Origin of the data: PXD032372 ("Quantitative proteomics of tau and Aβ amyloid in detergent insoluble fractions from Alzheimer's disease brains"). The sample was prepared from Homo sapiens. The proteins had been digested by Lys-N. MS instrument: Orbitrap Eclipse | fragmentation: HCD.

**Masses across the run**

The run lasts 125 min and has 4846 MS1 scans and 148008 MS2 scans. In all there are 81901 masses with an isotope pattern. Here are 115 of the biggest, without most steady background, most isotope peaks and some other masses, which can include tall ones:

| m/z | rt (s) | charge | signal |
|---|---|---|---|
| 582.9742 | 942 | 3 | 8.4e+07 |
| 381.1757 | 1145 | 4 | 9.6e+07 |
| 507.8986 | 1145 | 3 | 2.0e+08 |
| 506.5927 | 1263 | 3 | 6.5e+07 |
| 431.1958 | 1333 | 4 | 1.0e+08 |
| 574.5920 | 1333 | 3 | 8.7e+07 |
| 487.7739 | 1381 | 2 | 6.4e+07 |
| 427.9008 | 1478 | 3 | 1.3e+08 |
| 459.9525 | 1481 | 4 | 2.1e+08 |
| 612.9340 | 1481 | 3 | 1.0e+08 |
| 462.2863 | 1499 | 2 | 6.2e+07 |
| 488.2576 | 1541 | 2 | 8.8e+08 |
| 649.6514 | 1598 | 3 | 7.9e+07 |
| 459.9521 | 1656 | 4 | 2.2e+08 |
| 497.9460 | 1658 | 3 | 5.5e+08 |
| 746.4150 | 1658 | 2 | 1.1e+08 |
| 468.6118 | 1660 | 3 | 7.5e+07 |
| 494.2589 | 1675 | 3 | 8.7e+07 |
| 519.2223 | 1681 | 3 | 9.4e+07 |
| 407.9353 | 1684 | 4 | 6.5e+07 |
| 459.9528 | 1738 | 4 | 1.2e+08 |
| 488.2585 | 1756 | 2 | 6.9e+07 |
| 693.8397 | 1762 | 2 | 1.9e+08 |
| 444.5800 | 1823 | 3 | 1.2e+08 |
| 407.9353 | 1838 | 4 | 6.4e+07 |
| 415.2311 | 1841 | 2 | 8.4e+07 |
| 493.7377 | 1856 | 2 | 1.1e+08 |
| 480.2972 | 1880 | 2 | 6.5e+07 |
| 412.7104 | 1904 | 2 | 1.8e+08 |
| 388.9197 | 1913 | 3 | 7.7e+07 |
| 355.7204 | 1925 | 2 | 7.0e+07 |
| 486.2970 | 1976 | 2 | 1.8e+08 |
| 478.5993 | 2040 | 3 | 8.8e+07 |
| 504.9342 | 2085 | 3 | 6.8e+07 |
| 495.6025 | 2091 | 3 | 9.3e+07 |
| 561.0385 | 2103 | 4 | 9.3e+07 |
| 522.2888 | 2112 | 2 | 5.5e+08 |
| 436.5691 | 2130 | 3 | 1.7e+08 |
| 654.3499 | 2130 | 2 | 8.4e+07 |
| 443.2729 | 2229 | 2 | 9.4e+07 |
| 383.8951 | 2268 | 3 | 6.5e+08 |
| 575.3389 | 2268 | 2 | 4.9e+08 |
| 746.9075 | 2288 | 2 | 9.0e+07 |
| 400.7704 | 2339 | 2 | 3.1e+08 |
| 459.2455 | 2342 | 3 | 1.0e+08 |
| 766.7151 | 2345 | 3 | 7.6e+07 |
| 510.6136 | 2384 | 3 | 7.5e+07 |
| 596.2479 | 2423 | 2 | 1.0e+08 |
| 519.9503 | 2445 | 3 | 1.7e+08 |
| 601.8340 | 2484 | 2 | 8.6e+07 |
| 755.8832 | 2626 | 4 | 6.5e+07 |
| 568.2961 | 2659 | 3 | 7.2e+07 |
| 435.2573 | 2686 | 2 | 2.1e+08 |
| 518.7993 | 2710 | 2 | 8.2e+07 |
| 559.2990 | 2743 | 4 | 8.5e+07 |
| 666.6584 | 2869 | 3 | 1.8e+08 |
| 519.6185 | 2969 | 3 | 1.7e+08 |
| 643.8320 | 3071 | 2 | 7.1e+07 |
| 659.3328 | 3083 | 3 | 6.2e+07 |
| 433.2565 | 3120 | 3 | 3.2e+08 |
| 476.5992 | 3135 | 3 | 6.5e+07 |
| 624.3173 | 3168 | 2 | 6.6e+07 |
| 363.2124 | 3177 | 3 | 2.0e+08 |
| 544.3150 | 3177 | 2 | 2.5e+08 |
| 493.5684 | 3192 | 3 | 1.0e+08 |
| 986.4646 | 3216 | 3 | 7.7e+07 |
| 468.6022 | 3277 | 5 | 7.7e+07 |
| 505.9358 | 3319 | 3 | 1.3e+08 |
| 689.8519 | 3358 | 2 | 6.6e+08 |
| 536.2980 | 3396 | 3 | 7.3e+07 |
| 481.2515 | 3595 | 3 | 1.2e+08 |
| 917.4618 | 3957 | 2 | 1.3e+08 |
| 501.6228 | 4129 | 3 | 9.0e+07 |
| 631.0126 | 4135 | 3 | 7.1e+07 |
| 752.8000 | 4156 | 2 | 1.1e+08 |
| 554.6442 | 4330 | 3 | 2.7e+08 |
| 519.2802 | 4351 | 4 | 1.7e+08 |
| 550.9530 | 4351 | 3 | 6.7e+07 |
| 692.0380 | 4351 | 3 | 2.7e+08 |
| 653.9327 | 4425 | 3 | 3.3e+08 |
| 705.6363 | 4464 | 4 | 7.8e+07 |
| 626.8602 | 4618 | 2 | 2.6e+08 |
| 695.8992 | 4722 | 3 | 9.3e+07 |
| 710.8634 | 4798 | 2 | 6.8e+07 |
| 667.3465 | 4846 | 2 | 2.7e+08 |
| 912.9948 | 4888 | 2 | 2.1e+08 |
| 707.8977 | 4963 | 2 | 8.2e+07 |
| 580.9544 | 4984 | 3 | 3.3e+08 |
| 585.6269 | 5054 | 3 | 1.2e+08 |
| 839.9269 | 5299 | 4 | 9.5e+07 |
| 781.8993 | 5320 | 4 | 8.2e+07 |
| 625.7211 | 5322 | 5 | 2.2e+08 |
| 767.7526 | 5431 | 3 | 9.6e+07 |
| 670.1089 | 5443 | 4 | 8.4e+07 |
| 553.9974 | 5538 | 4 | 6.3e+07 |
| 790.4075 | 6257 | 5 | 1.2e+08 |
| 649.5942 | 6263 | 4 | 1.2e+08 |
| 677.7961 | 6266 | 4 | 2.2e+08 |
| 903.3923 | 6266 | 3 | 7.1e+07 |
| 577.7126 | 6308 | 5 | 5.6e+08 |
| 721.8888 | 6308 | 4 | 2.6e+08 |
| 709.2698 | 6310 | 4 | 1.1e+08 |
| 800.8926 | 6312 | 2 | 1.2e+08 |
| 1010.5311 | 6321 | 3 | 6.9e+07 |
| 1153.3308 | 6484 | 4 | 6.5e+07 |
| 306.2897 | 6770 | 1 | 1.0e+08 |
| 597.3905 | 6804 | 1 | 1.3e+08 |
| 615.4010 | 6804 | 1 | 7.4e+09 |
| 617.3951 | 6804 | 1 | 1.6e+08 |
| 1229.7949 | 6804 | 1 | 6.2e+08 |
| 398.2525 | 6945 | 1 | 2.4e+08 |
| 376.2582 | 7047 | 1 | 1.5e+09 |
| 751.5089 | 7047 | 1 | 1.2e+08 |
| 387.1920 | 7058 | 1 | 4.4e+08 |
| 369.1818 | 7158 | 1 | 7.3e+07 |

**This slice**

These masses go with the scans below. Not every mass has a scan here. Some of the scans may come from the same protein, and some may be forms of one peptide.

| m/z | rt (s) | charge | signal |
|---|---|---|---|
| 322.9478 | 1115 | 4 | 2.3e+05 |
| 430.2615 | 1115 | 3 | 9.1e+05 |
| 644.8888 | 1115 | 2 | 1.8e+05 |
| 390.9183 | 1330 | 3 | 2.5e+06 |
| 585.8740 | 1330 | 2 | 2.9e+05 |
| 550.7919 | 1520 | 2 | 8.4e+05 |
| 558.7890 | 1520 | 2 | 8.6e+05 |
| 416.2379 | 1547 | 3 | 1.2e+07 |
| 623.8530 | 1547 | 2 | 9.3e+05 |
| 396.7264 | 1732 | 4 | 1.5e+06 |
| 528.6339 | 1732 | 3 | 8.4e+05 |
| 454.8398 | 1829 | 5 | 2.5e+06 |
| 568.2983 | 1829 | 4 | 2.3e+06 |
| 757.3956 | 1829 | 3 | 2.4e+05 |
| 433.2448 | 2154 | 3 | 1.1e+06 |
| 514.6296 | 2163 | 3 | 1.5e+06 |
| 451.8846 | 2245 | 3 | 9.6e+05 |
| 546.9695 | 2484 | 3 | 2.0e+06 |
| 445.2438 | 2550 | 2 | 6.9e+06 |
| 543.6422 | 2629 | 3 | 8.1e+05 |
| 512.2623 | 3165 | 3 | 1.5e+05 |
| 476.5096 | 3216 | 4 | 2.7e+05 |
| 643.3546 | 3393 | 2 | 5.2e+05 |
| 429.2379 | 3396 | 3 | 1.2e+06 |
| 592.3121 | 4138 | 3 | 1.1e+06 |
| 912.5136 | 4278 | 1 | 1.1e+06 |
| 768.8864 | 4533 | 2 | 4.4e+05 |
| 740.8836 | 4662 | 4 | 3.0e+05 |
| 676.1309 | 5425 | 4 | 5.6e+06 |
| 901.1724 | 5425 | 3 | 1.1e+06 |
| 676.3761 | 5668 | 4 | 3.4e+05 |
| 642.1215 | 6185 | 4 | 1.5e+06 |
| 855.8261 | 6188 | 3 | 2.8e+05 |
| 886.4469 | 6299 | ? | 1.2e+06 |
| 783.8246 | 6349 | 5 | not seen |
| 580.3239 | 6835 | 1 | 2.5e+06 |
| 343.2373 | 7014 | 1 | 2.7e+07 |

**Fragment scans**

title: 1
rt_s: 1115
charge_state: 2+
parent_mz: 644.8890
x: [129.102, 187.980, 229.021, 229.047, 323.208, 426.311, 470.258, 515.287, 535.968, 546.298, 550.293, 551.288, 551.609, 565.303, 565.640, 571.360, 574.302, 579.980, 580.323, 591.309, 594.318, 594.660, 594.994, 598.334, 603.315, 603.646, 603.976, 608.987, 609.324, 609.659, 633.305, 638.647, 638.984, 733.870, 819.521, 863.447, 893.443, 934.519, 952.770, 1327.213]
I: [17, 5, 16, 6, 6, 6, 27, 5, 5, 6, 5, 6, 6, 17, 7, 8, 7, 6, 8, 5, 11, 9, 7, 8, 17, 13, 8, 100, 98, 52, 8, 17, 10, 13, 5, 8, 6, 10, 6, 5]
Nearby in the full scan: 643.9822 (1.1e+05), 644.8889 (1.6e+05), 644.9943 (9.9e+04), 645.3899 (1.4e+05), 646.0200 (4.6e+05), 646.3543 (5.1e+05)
Explained peaks: 426.311 b4, 470.258 y4, 515.287 y9-18^2, 571.360 b10^2, 819.521 b7, 934.519 y8
Candidate: KLLAHQKPPKE
Confidence: 0.90
Next best: none
From: ATP-dependent 6-phosphofructokinase, liver type (PFKL, P17858)

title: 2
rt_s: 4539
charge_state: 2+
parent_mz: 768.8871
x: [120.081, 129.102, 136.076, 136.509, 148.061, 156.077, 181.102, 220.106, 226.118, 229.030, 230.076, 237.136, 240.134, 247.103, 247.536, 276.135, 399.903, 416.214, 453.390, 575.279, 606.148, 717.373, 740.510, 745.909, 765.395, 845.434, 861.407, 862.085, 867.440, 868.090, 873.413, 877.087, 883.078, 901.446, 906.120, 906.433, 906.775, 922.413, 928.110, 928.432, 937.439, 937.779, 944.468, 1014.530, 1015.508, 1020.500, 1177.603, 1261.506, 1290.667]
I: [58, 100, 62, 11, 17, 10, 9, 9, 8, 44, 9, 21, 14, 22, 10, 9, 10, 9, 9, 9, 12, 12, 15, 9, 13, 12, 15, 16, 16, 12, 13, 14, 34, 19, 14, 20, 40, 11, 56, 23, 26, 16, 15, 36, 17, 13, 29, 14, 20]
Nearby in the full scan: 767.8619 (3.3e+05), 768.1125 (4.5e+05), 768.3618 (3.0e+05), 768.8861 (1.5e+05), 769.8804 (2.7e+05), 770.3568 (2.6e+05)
Explained peaks: 120.081 Imm-F, 136.076 Imm-Y, 230.076 y2-17, 247.103 y2, 416.214 b4, 901.446 b9, 1014.530 b10, 1177.603 b11, 1290.667 b12
Candidate: KGTEPPFSGIYLNN
Confidence: 0.90
Next best: none
From: Methionine-R-sulfoxide reductase B2, mitochondrial (MSRB2, Q9Y3D2)

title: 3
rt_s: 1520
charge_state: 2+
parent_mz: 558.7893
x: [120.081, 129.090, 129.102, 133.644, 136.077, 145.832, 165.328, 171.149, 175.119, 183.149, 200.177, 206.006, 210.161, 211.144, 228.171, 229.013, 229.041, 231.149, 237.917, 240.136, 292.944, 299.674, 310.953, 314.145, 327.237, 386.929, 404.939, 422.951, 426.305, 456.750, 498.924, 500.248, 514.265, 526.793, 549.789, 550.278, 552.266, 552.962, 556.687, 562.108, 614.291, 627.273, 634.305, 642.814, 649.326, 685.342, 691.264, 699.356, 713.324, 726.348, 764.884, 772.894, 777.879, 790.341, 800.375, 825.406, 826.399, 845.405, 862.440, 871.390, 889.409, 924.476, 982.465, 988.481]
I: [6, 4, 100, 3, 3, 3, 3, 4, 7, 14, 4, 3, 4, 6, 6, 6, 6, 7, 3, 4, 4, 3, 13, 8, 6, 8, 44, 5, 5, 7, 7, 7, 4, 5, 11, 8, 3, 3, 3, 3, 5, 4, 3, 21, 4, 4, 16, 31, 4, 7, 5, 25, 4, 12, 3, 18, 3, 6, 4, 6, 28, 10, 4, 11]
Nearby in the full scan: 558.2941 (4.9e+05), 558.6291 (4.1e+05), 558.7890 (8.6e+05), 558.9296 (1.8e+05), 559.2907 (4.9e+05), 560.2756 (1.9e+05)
Explained peaks: 200.177 a2, 210.161 b2-18, 211.144 b2-17, 228.171 b2, 314.145 y3, 327.237 b3, 426.305 b4, 514.265 b9^2, 526.793 precursor-64^2, 549.789 precursor-18^2, 550.278 precursor-17^2, 627.273 y6-64, 691.264 y6, 790.341 y7, 825.406 y8-64, 871.390 y8-18, 889.409 y8, 924.476 y9-64, 988.481 y9
Candidate: KVVVTM(+15.99)EHSA
Confidence: 0.99
Next best: none
From: Succinyl-CoA:3-ketoacid coenzyme A transferase 1, mitochondrial (OXCT1, P55809)

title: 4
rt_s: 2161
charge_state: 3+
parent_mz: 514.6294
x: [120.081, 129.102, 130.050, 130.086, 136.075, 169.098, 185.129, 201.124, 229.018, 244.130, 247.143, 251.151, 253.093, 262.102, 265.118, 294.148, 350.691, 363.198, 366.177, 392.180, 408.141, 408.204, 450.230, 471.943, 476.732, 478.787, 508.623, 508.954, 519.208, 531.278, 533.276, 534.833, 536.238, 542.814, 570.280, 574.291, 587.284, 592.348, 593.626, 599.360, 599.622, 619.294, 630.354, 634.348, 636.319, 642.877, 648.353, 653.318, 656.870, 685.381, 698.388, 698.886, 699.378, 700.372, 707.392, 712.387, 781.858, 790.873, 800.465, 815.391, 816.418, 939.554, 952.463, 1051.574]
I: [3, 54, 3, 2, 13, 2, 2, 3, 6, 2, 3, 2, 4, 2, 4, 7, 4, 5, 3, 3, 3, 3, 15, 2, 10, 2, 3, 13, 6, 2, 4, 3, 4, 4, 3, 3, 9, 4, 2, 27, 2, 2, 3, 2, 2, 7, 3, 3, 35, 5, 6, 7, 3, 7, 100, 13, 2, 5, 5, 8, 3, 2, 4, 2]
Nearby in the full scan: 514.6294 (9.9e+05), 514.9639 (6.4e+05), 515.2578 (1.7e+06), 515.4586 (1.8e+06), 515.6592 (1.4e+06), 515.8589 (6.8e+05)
Explained peaks: 130.050 y1-18, 262.102 y2, 363.198 b6-17^2, 478.787 y8^2, 508.623 precursor-18^3, 508.954 precursor-17^3, 542.814 y9^2, 599.360 y10^2, 630.354 y5, 648.353 y11-17^2, 656.870 y11^2, 698.388 y12-18^2, 698.886 y12-17^2, 707.392 y12^2, 800.465 y7, 939.554 y8-17
Candidate: KTDIQRGLVLRNE
Confidence: 0.99
Next best: none
From: ATP-dependent 6-phosphofructokinase, liver type (PFKL, P17858)
Probable second peptide in the scan: KYEDIKSKEEQELHDIHSTRS (5+), giving 450.230 y4, 536.238 b4, 700.372 y6, 952.463 y8

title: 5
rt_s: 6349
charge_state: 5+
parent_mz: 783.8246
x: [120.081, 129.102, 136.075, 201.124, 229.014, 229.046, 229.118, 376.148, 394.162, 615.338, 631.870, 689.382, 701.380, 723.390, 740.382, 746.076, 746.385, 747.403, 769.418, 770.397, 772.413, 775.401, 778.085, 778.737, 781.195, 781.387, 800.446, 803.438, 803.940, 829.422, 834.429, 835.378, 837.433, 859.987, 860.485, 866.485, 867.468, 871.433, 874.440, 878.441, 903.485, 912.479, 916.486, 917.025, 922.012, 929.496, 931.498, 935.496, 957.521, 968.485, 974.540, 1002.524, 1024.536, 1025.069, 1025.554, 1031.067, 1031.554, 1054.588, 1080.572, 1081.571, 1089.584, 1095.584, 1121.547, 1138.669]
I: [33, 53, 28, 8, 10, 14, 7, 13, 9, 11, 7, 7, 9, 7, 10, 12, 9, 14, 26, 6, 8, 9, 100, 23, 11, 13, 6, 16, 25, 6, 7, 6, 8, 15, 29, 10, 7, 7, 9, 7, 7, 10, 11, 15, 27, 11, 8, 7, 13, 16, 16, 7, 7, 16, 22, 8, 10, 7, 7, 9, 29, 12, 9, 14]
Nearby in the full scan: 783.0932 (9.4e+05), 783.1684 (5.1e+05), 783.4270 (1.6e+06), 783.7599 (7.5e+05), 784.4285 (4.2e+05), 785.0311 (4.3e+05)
Explained peaks: 120.081 Imm-F, 136.075 Imm-Y, 701.380 b7, 800.446 b8, 922.012 y15^2, 929.496 b9, 957.521 y16^2, 1031.067 y17^2, 1138.669 y9
Candidate: KAAETTVVEVEEIVDIGAFAPEDIHIPQIYVHRLI
Confidence: 0.60
Next best: none
From: Succinyl-CoA:3-ketoacid coenzyme A transferase 1, mitochondrial (OXCT1, P55809), if the peptide is right

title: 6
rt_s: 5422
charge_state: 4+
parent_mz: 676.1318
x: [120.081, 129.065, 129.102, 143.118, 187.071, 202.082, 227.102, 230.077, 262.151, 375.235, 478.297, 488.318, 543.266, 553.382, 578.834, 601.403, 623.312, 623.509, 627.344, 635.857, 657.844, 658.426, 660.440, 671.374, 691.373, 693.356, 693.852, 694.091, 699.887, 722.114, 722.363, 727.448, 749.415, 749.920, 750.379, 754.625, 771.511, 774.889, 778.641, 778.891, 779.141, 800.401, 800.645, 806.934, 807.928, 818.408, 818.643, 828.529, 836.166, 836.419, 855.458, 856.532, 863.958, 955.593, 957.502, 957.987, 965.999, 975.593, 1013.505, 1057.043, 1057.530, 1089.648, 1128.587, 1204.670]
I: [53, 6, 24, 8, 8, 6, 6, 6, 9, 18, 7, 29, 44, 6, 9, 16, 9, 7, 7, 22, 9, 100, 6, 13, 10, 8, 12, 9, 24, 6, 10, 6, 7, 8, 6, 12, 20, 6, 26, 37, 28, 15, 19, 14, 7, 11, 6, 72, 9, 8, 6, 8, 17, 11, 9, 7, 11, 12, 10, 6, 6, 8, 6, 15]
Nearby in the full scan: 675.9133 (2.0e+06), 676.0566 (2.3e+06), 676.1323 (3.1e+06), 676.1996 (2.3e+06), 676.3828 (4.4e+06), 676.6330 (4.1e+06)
Explained peaks: 120.081 Imm-F, 129.065 AG internal, 202.082 SN internal, 230.077 DN internal, 262.151 y2, 375.235 y3, 478.297 b10^2, 488.318 y4, 578.834 b12^2, 601.403 y5, 627.344 b13-17^2, 635.857 b13^2, 658.426 y6, 671.374 b14^2, 691.373 b15-17^2, 699.887 b15^2, 749.415 b16^2, 749.920 b16^2 M+1, 771.511 y7, 806.934 b17^2, 828.529 y8, 856.532 b9, 863.958 b18^2, 955.593 b10, 965.999 b20^2, 975.593 y9, 1089.648 y10, 1204.670 y11
Candidate: KTGVKGLTAVSNNAGVDNFGLGLLLRS
Confidence: 0.99
Next best: none
From: Succinyl-CoA:3-ketoacid coenzyme A transferase 1, mitochondrial (OXCT1, P55809)

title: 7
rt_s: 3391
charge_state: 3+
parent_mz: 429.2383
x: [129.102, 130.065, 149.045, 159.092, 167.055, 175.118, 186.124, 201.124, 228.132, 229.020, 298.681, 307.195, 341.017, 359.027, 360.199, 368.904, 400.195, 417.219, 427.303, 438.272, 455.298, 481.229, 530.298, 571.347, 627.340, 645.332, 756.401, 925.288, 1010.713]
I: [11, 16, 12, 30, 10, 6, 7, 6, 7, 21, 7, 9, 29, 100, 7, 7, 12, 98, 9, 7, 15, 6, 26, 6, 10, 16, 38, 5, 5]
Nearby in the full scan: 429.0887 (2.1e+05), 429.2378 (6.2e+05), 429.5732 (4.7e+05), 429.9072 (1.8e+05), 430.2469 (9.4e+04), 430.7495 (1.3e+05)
Explained peaks: 159.092 Imm-W, 175.118 y1, 228.132 LN internal, 360.199 y3, 400.195 y4-17, 417.219 y4, 427.303 a4, 438.272 b4-17, 455.298 b4, 530.298 y5, 645.332 y6, 756.401 b6
Candidate: KLNVWDIGGQR
Confidence: 0.99
Next best: none
From: ADP-ribosylation factor-like protein 3 (ARL3, P36405)

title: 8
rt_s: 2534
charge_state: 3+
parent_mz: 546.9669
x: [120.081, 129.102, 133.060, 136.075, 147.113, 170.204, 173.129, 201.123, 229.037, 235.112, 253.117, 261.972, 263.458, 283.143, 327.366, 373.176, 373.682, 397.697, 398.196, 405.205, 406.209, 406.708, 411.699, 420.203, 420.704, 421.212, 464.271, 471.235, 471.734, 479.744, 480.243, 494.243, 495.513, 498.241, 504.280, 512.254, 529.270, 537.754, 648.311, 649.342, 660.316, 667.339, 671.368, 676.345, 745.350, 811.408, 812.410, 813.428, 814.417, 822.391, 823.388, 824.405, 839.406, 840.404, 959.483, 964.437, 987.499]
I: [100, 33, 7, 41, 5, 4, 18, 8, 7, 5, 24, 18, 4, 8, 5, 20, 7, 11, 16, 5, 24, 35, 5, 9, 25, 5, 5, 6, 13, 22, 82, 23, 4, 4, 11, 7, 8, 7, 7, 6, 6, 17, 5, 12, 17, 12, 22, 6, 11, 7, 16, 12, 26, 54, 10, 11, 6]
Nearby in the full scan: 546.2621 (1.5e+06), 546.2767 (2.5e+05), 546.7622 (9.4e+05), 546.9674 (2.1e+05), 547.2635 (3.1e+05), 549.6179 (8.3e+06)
Explained peaks: 120.081 Imm-F, 129.102 b2^2, 136.075 Imm-Y, 405.205 y3, 471.734 y7^2, 504.280 y4, 649.342 y5-18, 667.339 y5, 814.417 y6
Candidate: KKLTPEQFYVTRE
Confidence: 0.95
Next best: none
From: Methionine-R-sulfoxide reductase B2, mitochondrial (MSRB2, Q9Y3D2)

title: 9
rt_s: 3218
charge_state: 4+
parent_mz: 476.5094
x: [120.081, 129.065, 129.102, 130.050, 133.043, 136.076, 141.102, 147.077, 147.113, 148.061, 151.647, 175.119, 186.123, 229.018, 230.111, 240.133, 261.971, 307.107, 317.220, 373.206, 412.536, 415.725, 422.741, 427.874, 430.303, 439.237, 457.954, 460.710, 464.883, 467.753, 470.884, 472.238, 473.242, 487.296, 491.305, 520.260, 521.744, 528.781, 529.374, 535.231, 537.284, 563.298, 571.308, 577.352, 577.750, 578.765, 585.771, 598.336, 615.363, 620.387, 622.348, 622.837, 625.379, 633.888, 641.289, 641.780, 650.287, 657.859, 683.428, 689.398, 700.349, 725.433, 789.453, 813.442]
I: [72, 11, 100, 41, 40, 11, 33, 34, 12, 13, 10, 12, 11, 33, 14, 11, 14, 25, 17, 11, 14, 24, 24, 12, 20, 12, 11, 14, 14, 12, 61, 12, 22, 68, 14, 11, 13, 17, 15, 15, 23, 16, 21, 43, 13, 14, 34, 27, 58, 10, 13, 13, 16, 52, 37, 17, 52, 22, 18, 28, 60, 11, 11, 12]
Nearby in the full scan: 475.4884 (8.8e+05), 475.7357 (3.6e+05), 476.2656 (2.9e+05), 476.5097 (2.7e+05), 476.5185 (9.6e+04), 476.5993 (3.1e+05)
Explained peaks: 120.081 Imm-F, 129.102 y1-18, 133.043 Imm-C(cam), 147.113 y1, 186.123 b2, 317.220 y3, 415.725 y8-17^2, 422.741 b8^2, 430.303 y4, 473.242 y9-17^2, 520.260 b10-17^2, 528.781 b10^2, 529.374 y5, 563.298 b11-18^2, 689.398 y6
Candidate: KGRVFANAPDSAC(+57.02)VIGLK
Confidence: 0.90
Next best: none
From: ATP-dependent 6-phosphofructokinase, liver type (PFKL, P17858)

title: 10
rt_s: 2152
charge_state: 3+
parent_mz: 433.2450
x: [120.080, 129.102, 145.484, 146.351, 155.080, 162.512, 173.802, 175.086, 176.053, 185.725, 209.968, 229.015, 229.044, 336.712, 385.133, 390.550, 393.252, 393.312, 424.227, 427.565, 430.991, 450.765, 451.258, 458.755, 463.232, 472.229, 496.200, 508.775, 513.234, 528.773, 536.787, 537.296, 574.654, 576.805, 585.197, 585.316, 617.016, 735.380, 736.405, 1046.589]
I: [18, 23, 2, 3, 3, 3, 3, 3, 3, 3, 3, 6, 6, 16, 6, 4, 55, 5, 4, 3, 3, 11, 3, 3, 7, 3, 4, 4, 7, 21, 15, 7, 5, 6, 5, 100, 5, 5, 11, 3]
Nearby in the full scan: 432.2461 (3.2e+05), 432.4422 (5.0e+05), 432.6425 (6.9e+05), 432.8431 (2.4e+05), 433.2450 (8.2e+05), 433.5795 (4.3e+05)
Explained peaks: 155.080 PG internal, 385.133 PGDD internal, 393.252 y6^2, 427.565 precursor-17^3, 450.765 y7^2, 496.200 b5-17, 513.234 b5, 536.787 y9^2, 576.805 y10-17^2, 585.316 y10^2
Candidate: KPGDDVRERII
Confidence: 0.90
Next best: none
From: Succinyl-CoA:3-ketoacid coenzyme A transferase 1, mitochondrial (OXCT1, P55809)

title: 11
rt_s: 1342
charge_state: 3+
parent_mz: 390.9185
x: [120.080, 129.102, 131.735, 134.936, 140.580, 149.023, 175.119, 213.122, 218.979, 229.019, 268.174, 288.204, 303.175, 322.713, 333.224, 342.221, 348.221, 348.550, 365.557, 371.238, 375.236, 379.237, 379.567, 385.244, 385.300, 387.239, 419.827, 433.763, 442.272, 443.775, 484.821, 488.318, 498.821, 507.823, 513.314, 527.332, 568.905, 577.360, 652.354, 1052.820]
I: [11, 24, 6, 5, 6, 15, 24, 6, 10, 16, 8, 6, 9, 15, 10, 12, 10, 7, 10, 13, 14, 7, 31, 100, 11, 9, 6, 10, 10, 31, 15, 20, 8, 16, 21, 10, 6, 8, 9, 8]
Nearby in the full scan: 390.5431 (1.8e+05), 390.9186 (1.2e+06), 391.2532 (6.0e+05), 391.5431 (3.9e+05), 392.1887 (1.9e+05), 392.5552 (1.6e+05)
Explained peaks: 175.119 y1, 268.174 b2-17, 288.204 y2, 322.713 y5^2, 342.221 b5^2, 348.221 y8^3, 375.236 y3, 385.244 precursor-17^3, 387.239 y6^2, 433.763 b7-17^2, 442.272 b7^2, 443.775 y7^2, 488.318 y4, 498.821 b8^2, 513.314 y8-17^2, 527.332 b4
Candidate: KRIERLSIR
Confidence: 0.99
Next best: none
From: Succinyl-CoA:3-ketoacid coenzyme A transferase 1, mitochondrial (OXCT1, P55809)

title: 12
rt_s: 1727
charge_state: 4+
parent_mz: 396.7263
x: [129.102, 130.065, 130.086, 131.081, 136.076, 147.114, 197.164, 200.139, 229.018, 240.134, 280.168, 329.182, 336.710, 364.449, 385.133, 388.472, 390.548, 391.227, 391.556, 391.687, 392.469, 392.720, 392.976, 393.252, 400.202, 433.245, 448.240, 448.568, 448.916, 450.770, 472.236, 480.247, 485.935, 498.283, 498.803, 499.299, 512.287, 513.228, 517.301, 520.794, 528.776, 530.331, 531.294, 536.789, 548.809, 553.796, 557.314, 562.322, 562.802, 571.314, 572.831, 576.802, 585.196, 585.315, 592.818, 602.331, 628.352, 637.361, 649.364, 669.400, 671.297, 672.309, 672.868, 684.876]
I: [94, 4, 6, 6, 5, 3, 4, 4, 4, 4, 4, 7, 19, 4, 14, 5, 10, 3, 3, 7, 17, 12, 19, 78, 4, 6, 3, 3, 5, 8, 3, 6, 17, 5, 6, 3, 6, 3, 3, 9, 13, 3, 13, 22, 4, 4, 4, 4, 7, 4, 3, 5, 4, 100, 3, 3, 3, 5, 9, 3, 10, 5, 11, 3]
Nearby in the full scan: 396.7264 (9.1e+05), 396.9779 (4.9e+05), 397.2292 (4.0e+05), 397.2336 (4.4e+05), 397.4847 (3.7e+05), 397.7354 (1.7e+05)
Against scan 10, the neutral mass is about 286.16 Da heavier. Recurring here: that scan's y6^2, y7^2, y9^2 and y10^2.
Explained peaks: 200.139 AK internal, 385.133 PGDD internal, 390.548 y10^3, 391.687 b8-17^2, 392.469 precursor-17^4, 392.720 precursor-17^4 M+1, 393.252 y6^2, 400.202 b8^2, 433.245 y11^3, 450.770 y7^2, 485.935 y13^3, 530.331 y4, 536.789 y9^2, 576.802 y10-17^2, 585.315 y10^2, 649.364 y11^2, 669.400 y5-17, 684.876 y12^2
Candidate: KSAKPGDDVRERII
Confidence: 0.99
Next best: none
From: Succinyl-CoA:3-ketoacid coenzyme A transferase 1, mitochondrial (OXCT1, P55809)

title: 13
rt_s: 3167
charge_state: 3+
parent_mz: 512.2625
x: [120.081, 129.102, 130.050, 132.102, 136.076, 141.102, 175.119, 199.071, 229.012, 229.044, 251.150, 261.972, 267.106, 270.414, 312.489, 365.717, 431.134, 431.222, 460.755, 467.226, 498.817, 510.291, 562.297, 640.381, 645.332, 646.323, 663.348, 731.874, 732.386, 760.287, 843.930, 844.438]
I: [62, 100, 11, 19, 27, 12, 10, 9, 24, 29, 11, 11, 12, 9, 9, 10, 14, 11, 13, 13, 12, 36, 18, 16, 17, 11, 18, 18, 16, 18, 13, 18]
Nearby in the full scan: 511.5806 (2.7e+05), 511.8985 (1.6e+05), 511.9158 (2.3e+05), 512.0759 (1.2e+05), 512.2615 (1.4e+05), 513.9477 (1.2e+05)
Explained peaks: nothing assigned
Candidate: unknown

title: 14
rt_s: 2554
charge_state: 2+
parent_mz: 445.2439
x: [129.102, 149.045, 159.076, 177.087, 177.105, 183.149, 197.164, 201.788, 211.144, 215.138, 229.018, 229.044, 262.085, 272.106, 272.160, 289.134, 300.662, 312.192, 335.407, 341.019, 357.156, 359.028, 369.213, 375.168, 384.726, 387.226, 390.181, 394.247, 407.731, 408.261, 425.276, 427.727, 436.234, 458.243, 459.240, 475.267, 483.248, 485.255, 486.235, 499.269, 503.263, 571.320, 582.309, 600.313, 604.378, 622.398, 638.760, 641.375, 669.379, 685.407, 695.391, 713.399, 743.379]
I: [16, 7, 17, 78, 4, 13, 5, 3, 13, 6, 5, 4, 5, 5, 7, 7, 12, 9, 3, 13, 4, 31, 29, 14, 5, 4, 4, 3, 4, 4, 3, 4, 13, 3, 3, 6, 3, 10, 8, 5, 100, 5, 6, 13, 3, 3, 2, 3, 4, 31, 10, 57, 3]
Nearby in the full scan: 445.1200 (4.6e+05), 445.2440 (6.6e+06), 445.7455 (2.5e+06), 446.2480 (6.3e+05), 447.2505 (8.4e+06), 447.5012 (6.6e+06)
Explained peaks: 159.076 y2-18, 177.087 y2, 183.149 LP-28 internal, 211.144 LP internal, 215.138 TL internal, 262.085 C(+57.02)T internal, 272.106 b2-17, 272.160 y3-18, 289.134 b2, 300.662 b5^2, 312.192 TLP internal, 357.156 C(+57.02)TL-18 internal, 369.213 y4-18, 375.168 C(+57.02)TL internal, 387.226 y4, 390.181 b3, 407.731 b7^2, 425.276 TLPL internal, 436.234 precursor-18^2, 475.267 a4, 485.255 b4-18, 486.235 b4-17, 503.263 b4, 582.309 b5-18, 600.313 b5, 685.407 a6, 695.391 b6-18, 713.399 b6, 743.379 y7-18
Candidate: KC(+57.02)TLPLTG
Confidence: 0.99
Next best: none
From: Succinyl-CoA:3-ketoacid coenzyme A transferase 1, mitochondrial (OXCT1, P55809)

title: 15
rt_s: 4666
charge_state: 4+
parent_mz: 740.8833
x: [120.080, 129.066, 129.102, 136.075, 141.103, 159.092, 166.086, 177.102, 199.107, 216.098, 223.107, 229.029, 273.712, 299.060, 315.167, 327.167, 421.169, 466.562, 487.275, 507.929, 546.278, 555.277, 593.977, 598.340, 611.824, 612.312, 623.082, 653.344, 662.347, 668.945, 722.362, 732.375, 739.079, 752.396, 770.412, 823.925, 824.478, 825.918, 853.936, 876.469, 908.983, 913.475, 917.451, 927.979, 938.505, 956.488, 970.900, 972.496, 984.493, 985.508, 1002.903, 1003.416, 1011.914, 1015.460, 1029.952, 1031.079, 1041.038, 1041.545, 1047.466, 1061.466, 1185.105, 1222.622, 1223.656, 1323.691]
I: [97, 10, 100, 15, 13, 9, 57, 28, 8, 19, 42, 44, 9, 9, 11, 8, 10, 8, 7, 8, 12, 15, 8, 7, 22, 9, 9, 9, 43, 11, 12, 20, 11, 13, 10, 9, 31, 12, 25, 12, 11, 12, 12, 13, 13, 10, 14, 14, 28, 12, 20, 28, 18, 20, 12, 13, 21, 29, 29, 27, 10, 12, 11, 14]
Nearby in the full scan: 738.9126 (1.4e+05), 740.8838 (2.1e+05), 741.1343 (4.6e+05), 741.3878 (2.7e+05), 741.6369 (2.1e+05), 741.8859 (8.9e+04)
Explained peaks: 120.080 b2-18^2, 166.086 y1, 223.107 y2, 315.167 SVQ internal, 327.167 PTQ internal, 421.169 y4-17, 507.929 b14^3, 546.278 b10-18^2, 555.277 b10^2, 611.824 b11^2, 653.344 b12-18^2, 662.347 b12^2, 752.396 b14-18^2, 853.936 b16^2, 913.475 b25^3, 972.496 b9, 984.493 b18^2, 1041.038 b19^2, 1041.545 b19^2 M+1, 1323.691 b12
Candidate: KQLASEDISHITPTQGFNIKSVQSQGF
Confidence: 0.90
Next best: none
From: ADP-ribosylation factor-like protein 3 (ARL3, P36405)

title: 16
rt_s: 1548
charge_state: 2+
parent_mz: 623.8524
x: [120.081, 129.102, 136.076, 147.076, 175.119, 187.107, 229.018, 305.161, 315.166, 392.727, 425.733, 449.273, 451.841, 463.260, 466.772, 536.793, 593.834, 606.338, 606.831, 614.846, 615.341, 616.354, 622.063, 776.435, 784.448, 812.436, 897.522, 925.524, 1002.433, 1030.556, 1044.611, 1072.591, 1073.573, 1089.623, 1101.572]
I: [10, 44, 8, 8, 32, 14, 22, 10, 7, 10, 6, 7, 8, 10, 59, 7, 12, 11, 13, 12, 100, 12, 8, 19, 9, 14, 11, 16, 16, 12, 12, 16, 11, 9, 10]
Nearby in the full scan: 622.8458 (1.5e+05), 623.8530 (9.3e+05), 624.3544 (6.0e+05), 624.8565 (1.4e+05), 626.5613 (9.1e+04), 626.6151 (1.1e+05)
Explained peaks: 120.081 Imm-F, 175.119 y1, 305.161 y2-17, 315.166 b3, 463.260 b9^2, 466.772 y8^2, 536.793 b10^2, 614.846 precursor-18^2, 615.341 precursor-17^2, 776.435 y7, 812.436 b8, 897.522 a9, 925.524 b9, 1030.556 y9-17, 1072.591 b10, 1101.572 y10-17
Candidate: KADRAGNVIFR
Confidence: 0.99
Next best: none
From: Succinyl-CoA:3-ketoacid coenzyme A transferase 1, mitochondrial (OXCT1, P55809)

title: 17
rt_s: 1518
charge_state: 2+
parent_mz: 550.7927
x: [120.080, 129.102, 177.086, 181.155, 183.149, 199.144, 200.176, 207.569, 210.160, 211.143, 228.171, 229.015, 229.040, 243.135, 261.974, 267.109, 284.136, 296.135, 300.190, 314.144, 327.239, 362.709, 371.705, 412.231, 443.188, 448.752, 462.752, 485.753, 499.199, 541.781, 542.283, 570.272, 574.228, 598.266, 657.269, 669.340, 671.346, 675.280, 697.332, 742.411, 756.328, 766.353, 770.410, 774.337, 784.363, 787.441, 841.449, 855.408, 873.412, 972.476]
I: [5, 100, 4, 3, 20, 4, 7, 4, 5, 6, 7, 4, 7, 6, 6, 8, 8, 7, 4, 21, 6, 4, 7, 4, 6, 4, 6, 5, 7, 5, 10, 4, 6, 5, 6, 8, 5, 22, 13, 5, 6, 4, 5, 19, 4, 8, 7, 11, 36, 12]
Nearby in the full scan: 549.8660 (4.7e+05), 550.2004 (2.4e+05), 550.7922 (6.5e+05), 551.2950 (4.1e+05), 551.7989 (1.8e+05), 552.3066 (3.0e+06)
Against scan 3, the neutral mass is about 15.99 Da lighter. The peaks in common include that scan's b2, b3 and y3. Moved by the same mass: scan 3's y6 to 675.280, y7 to 774.337, y8 to 873.412, y9 to 972.476.
Explained peaks: 177.086 y2, 199.144 VV internal, 200.176 a2, 210.160 b2-18, 211.143 b2-17, 228.171 b2, 267.109 EH internal, 296.135 y3-18, 300.190 VVT internal, 314.144 y3, 327.239 b3, 443.188 y4, 462.752 b8^2, 499.199 TMEH internal, 541.781 precursor-18^2, 542.283 precursor-17^2, 574.228 y5, 657.269 y6-18, 675.280 y6, 756.328 y7-18, 770.410 b7-17, 774.337 y7, 787.441 b7, 855.408 y8-18, 873.412 y8, 972.476 y9
Candidate: KVVVTMEHSA
Confidence: 0.99
Next best: none
From: Succinyl-CoA:3-ketoacid coenzyme A transferase 1, mitochondrial (OXCT1, P55809)

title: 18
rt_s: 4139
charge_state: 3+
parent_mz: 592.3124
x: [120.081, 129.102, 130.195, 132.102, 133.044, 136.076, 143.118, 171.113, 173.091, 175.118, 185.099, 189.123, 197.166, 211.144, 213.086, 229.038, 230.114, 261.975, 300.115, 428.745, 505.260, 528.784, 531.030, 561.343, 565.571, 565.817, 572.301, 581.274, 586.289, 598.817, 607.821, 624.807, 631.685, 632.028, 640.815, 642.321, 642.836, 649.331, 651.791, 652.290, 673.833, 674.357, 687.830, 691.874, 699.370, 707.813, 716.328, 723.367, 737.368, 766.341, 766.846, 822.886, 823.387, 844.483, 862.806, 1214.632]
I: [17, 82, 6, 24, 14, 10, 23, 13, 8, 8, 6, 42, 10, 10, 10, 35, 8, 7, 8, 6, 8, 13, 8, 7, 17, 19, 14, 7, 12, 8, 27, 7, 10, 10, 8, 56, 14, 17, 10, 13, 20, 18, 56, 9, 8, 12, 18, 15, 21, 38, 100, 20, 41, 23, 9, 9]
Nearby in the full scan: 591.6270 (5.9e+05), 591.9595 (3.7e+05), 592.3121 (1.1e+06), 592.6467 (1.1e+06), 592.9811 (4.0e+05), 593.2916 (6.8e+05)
Explained peaks: 120.081 Imm-F, 132.102 y1, 133.044 Imm-C(cam), 171.113 y2-18, 189.123 y2, 528.784 b10^2, 572.301 b11^2, 598.817 b12-18^2, 607.821 b12^2, 687.830 b13^2, 737.368 b14^2, 844.483 b8, 1214.632 b12
Candidate: KGRVFANAPDSAC(+57.02)VIGL
Confidence: 0.99
Next best: none
From: ATP-dependent 6-phosphofructokinase, liver type (PFKL, P17858)

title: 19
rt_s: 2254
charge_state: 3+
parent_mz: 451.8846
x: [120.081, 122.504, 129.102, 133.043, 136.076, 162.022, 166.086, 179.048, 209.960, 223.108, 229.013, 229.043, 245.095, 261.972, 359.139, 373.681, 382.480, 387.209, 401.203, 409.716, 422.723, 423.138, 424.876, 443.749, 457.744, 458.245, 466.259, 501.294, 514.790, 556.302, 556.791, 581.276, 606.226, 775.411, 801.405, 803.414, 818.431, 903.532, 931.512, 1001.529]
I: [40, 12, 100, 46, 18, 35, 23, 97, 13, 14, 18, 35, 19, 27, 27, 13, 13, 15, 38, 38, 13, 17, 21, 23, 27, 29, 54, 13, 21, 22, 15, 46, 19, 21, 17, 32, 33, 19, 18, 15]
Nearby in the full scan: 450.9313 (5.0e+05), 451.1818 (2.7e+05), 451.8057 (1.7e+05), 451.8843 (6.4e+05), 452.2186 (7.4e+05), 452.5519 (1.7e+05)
Explained peaks: 120.081 Imm-F, 133.043 Imm-C(cam), 179.048 y1, 359.139 y3-64, 401.203 b7-17^2, 409.716 b7^2, 423.138 y3, 457.744 b8-17^2, 458.245 b8-17^2 M+1, 466.259 b8^2, 514.790 b9^2, 801.405 b7-17, 818.431 b7, 931.512 b8
Candidate: KSARNFNLPM(+15.99)C(+57.02)
Confidence: 0.90
Next best: none
From: Succinyl-CoA:3-ketoacid coenzyme A transferase 1, mitochondrial (OXCT1, P55809)

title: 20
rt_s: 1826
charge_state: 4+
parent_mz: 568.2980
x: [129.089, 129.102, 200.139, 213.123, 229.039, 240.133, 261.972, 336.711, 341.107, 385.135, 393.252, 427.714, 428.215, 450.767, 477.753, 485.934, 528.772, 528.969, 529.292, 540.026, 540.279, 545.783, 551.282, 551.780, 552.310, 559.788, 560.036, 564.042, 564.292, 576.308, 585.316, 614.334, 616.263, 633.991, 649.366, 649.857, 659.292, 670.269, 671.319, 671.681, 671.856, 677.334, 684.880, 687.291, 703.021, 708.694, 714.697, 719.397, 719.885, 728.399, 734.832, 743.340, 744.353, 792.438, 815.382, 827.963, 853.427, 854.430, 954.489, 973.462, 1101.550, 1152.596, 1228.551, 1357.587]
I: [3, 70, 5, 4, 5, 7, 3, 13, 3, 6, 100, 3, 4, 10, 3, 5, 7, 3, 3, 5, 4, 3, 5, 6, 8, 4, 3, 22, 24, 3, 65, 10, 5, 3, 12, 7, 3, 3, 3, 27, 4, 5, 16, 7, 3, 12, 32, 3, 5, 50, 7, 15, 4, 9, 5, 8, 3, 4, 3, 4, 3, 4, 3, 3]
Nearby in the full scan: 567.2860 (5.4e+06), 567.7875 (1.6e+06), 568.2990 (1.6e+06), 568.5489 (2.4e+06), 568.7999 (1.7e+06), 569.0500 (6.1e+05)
Compared with scan 12, this peptide measures about 686.29 Da heavier. The peaks in common include that scan's y6^2, y7^2, y10^2, y11^2, y12^2 and y13^3. Moved by the same mass, divided by the ion's charge: scan 12's b8^2 to 743.340 (b15^2 here).
Explained peaks: 200.139 AK internal, 240.133 b2-18, 385.135 PGDD internal, 393.252 y6^2, 450.767 y7^2, 485.934 y13^3, 551.282 b11^2, 551.780 b11^2 M+1, 552.310 y15^3, 564.042 precursor-17^4, 564.292 precursor-17^4 M+1, 576.308 y10-18^2, 585.316 y10^2, 614.334 y17^3, 616.263 b6, 649.366 y11^2, 670.269 b7-17, 671.681 y19^3, 684.880 y12^2, 687.291 b7, 714.697 y20^3, 719.397 y13-18^2, 719.885 y13-17^2, 728.399 y13^2, 734.832 b15-17^2, 743.340 b15^2, 792.438 y14^2, 815.382 b8, 827.963 y15^2, 973.462 b10, 1101.550 b11, 1152.596 y10-17
Candidate: KEGDGEAKSAKPGDDVRERII
Confidence: 0.99
Next best: none
From: Succinyl-CoA:3-ketoacid coenzyme A transferase 1, mitochondrial (OXCT1, P55809)

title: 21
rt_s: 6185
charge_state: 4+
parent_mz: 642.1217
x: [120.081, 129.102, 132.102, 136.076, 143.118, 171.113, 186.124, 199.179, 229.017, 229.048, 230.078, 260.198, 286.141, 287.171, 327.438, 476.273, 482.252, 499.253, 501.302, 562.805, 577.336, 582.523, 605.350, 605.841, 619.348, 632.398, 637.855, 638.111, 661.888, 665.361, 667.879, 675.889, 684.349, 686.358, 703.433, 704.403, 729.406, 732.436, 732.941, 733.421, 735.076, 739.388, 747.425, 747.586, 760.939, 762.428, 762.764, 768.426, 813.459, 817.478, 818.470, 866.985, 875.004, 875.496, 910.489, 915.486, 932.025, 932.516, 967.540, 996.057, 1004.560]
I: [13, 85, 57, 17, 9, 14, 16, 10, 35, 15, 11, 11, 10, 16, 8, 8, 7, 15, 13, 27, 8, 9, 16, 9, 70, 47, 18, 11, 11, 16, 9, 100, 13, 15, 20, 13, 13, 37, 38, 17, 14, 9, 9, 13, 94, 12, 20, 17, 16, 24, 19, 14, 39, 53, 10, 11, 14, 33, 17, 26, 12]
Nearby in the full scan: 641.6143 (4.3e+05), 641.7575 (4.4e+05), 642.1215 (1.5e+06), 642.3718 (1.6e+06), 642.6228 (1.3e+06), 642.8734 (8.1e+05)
Explained peaks: 132.102 y1, 143.118 LG-28 internal, 171.113 LG internal, 186.124 GK internal, 230.078 DN internal, 286.141 GLD internal, 287.171 b3, 499.253 b5, 562.805 b10^2, 619.348 b11^2, 632.398 y6, 637.855 precursor-17^4, 638.111 precursor-17^4 M+1, 675.889 b12^2, 703.433 y7, 732.436 b13^2, 732.941 b13^2 M+1, 760.939 b14^2, 817.478 y8, 875.004 b16^2, 915.486 y9-17, 932.025 b17^2, 932.516 y9, 967.540 b18^2, 996.057 b19^2
Candidate: KSAPDQEVRILLLGLDNAGKTTLL
Confidence: 0.99
Next best: none
From: ADP-ribosylation factor-like protein 3 (ARL3, P36405)

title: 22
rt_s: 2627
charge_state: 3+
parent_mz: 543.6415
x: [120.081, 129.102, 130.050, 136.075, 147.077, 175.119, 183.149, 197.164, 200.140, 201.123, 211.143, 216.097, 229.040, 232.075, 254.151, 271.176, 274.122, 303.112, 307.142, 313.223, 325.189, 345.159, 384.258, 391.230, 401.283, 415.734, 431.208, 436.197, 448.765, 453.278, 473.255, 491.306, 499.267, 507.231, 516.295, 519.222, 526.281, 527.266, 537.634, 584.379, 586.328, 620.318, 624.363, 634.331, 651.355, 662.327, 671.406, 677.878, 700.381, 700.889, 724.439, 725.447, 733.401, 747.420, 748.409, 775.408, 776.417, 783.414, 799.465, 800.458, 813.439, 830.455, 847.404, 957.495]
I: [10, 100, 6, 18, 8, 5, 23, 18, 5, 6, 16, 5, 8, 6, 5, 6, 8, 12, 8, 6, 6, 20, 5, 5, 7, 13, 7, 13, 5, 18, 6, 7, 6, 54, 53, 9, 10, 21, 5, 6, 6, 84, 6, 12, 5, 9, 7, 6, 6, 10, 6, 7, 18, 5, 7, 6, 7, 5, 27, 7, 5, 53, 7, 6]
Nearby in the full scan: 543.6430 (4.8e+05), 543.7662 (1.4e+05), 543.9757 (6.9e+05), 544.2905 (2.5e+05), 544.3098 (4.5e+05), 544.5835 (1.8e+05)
Explained peaks: 129.102 b2^2, 175.119 y1, 183.149 PL-28 internal, 201.123 LS internal, 211.143 PL internal, 216.097 SQ internal, 391.230 b7-18^2, 415.734 y7^2, 436.197 y3, 448.765 b8^2, 453.278 b4-18, 507.231 y4, 537.634 precursor-18^3, 584.379 b5, 620.318 y5, 671.406 b6, 733.401 y6, 799.465 b7, 830.455 y7
Candidate: KKVDLSQPLIATC(+57.02)R
Confidence: 0.99
Next best: none
From: Thiosulfate sulfurtransferase (TST, Q16762)

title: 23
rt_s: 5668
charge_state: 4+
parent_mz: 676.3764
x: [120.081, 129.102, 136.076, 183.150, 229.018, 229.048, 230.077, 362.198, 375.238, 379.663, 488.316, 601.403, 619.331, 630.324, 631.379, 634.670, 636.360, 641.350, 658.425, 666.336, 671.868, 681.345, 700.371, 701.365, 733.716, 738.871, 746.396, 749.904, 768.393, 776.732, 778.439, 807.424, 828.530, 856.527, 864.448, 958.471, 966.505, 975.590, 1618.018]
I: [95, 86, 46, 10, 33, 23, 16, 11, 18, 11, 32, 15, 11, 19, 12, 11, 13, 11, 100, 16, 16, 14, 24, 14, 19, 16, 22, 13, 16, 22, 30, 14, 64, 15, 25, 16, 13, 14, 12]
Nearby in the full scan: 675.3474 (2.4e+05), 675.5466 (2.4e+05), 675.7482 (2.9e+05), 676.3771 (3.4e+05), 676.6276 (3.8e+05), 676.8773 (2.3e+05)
Explained peaks: 120.081 Imm-F, 230.077 N(+0.98)N internal, 375.238 y3, 488.316 y4, 601.403 y5, 636.360 b13^2, 658.425 y6, 671.868 b14^2, 700.371 b15^2, 701.365 b22^3, 749.904 b16^2, 807.424 b17^2, 828.530 y8, 856.527 b9, 864.448 b18^2, 966.505 b20^2, 975.590 y9
Candidate: KTGVKGLTAVSN(+0.98)NAGVDNFGLGLLLRS
Confidence: 0.50
Next best: KTGVKGLTAVSNN(+0.98)AGVDNFGLGLLLRS, 0.45
Localization is not certain.
From: Succinyl-CoA:3-ketoacid coenzyme A transferase 1, mitochondrial (OXCT1, P55809)

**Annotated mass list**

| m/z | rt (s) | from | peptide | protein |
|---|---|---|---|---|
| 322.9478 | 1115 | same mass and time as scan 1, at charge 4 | KLLAHQKPPKE | PFKL |
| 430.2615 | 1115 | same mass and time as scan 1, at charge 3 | KLLAHQKPPKE | PFKL |
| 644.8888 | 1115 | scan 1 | KLLAHQKPPKE | PFKL |
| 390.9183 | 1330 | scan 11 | KRIERLSIR | OXCT1 |
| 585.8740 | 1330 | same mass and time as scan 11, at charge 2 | KRIERLSIR | OXCT1 |
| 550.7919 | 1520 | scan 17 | KVVVTMEHSA | OXCT1 |
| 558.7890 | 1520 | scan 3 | KVVVTM(+15.99)EHSA | OXCT1 |
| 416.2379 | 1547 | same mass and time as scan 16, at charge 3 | KADRAGNVIFR | OXCT1 |
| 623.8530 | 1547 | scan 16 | KADRAGNVIFR | OXCT1 |
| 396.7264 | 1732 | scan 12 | KSAKPGDDVRERII | OXCT1 |
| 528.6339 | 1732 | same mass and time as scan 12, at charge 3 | KSAKPGDDVRERII | OXCT1 |
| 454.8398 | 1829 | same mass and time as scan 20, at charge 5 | KEGDGEAKSAKPGDDVRERII | OXCT1 |
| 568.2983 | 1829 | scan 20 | KEGDGEAKSAKPGDDVRERII | OXCT1 |
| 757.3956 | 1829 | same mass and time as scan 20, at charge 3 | KEGDGEAKSAKPGDDVRERII | OXCT1 |
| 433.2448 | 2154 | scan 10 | KPGDDVRERII | OXCT1 |
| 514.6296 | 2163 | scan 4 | KTDIQRGLVLRNE | PFKL |
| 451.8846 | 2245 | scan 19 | KSARNFNLPM(+15.99)C(+57.02) | OXCT1 |
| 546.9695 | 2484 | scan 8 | KKLTPEQFYVTRE | MSRB2 |
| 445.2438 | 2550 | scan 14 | KC(+57.02)TLPLTG | OXCT1 |
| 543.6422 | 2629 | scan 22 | KKVDLSQPLIATC(+57.02)R | TST |
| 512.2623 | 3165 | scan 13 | not assigned | - |
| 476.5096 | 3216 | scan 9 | KGRVFANAPDSAC(+57.02)VIGLK | PFKL |
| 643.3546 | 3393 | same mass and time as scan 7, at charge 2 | KLNVWDIGGQR | ARL3 |
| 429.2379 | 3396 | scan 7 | KLNVWDIGGQR | ARL3 |
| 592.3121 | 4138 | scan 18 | KGRVFANAPDSAC(+57.02)VIGL | PFKL |
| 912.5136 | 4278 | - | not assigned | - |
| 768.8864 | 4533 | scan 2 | KGTEPPFSGIYLNN | MSRB2 |
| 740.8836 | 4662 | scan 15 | KQLASEDISHITPTQGFNIKSVQSQGF | ARL3 |
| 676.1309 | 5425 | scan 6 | KTGVKGLTAVSNNAGVDNFGLGLLLRS | OXCT1 |
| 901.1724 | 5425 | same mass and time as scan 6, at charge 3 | KTGVKGLTAVSNNAGVDNFGLGLLLRS | OXCT1 |
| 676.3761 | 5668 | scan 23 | KTGVKGLTAVSN(+0.98)NAGVDNFGLGLLLRS (site uncertain) | OXCT1 |
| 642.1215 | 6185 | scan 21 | KSAPDQEVRILLLGLDNAGKTTLL | ARL3 |
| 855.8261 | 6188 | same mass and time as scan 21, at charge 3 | KSAPDQEVRILLLGLDNAGKTTLL | ARL3 |
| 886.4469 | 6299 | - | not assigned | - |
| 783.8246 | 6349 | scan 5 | KAAETTVVEVEEIVDIGAFAPEDIHIPQIYVHRLI (uncertain) | OXCT1, if the peptide is right |
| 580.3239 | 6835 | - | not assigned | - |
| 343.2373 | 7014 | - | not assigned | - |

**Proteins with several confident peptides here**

- Scans 1, 4, 9 and 18: 4 peptides of ATP-dependent 6-phosphofructokinase, liver type (PFKL, P17858). These scans cover residues 386-396, 616-628 and 696-713 of its 780 residues.
- Scans 2 and 8: 2 peptides of Methionine-R-sulfoxide reductase B2, mitochondrial (MSRB2, Q9Y3D2). These scans cover residues 56-82 of its 182 residues.
- Scans 3, 6, 10, 11, 12, 14, 16, 17, 19, 20 and 23: 9 peptides of Succinyl-CoA:3-ketoacid coenzyme A transferase 1, mitochondrial (OXCT1, P55809). These scans cover residues 79-105, 214-235, 277-306, 436-445 and 455-462 of its 520 residues. Scan 5 may belong here too.
- Scans 7, 15 and 21: 3 peptides of ADP-ribosylation factor-like protein 3 (ARL3, P36405). These scans cover residues 11-72 of its 182 residues.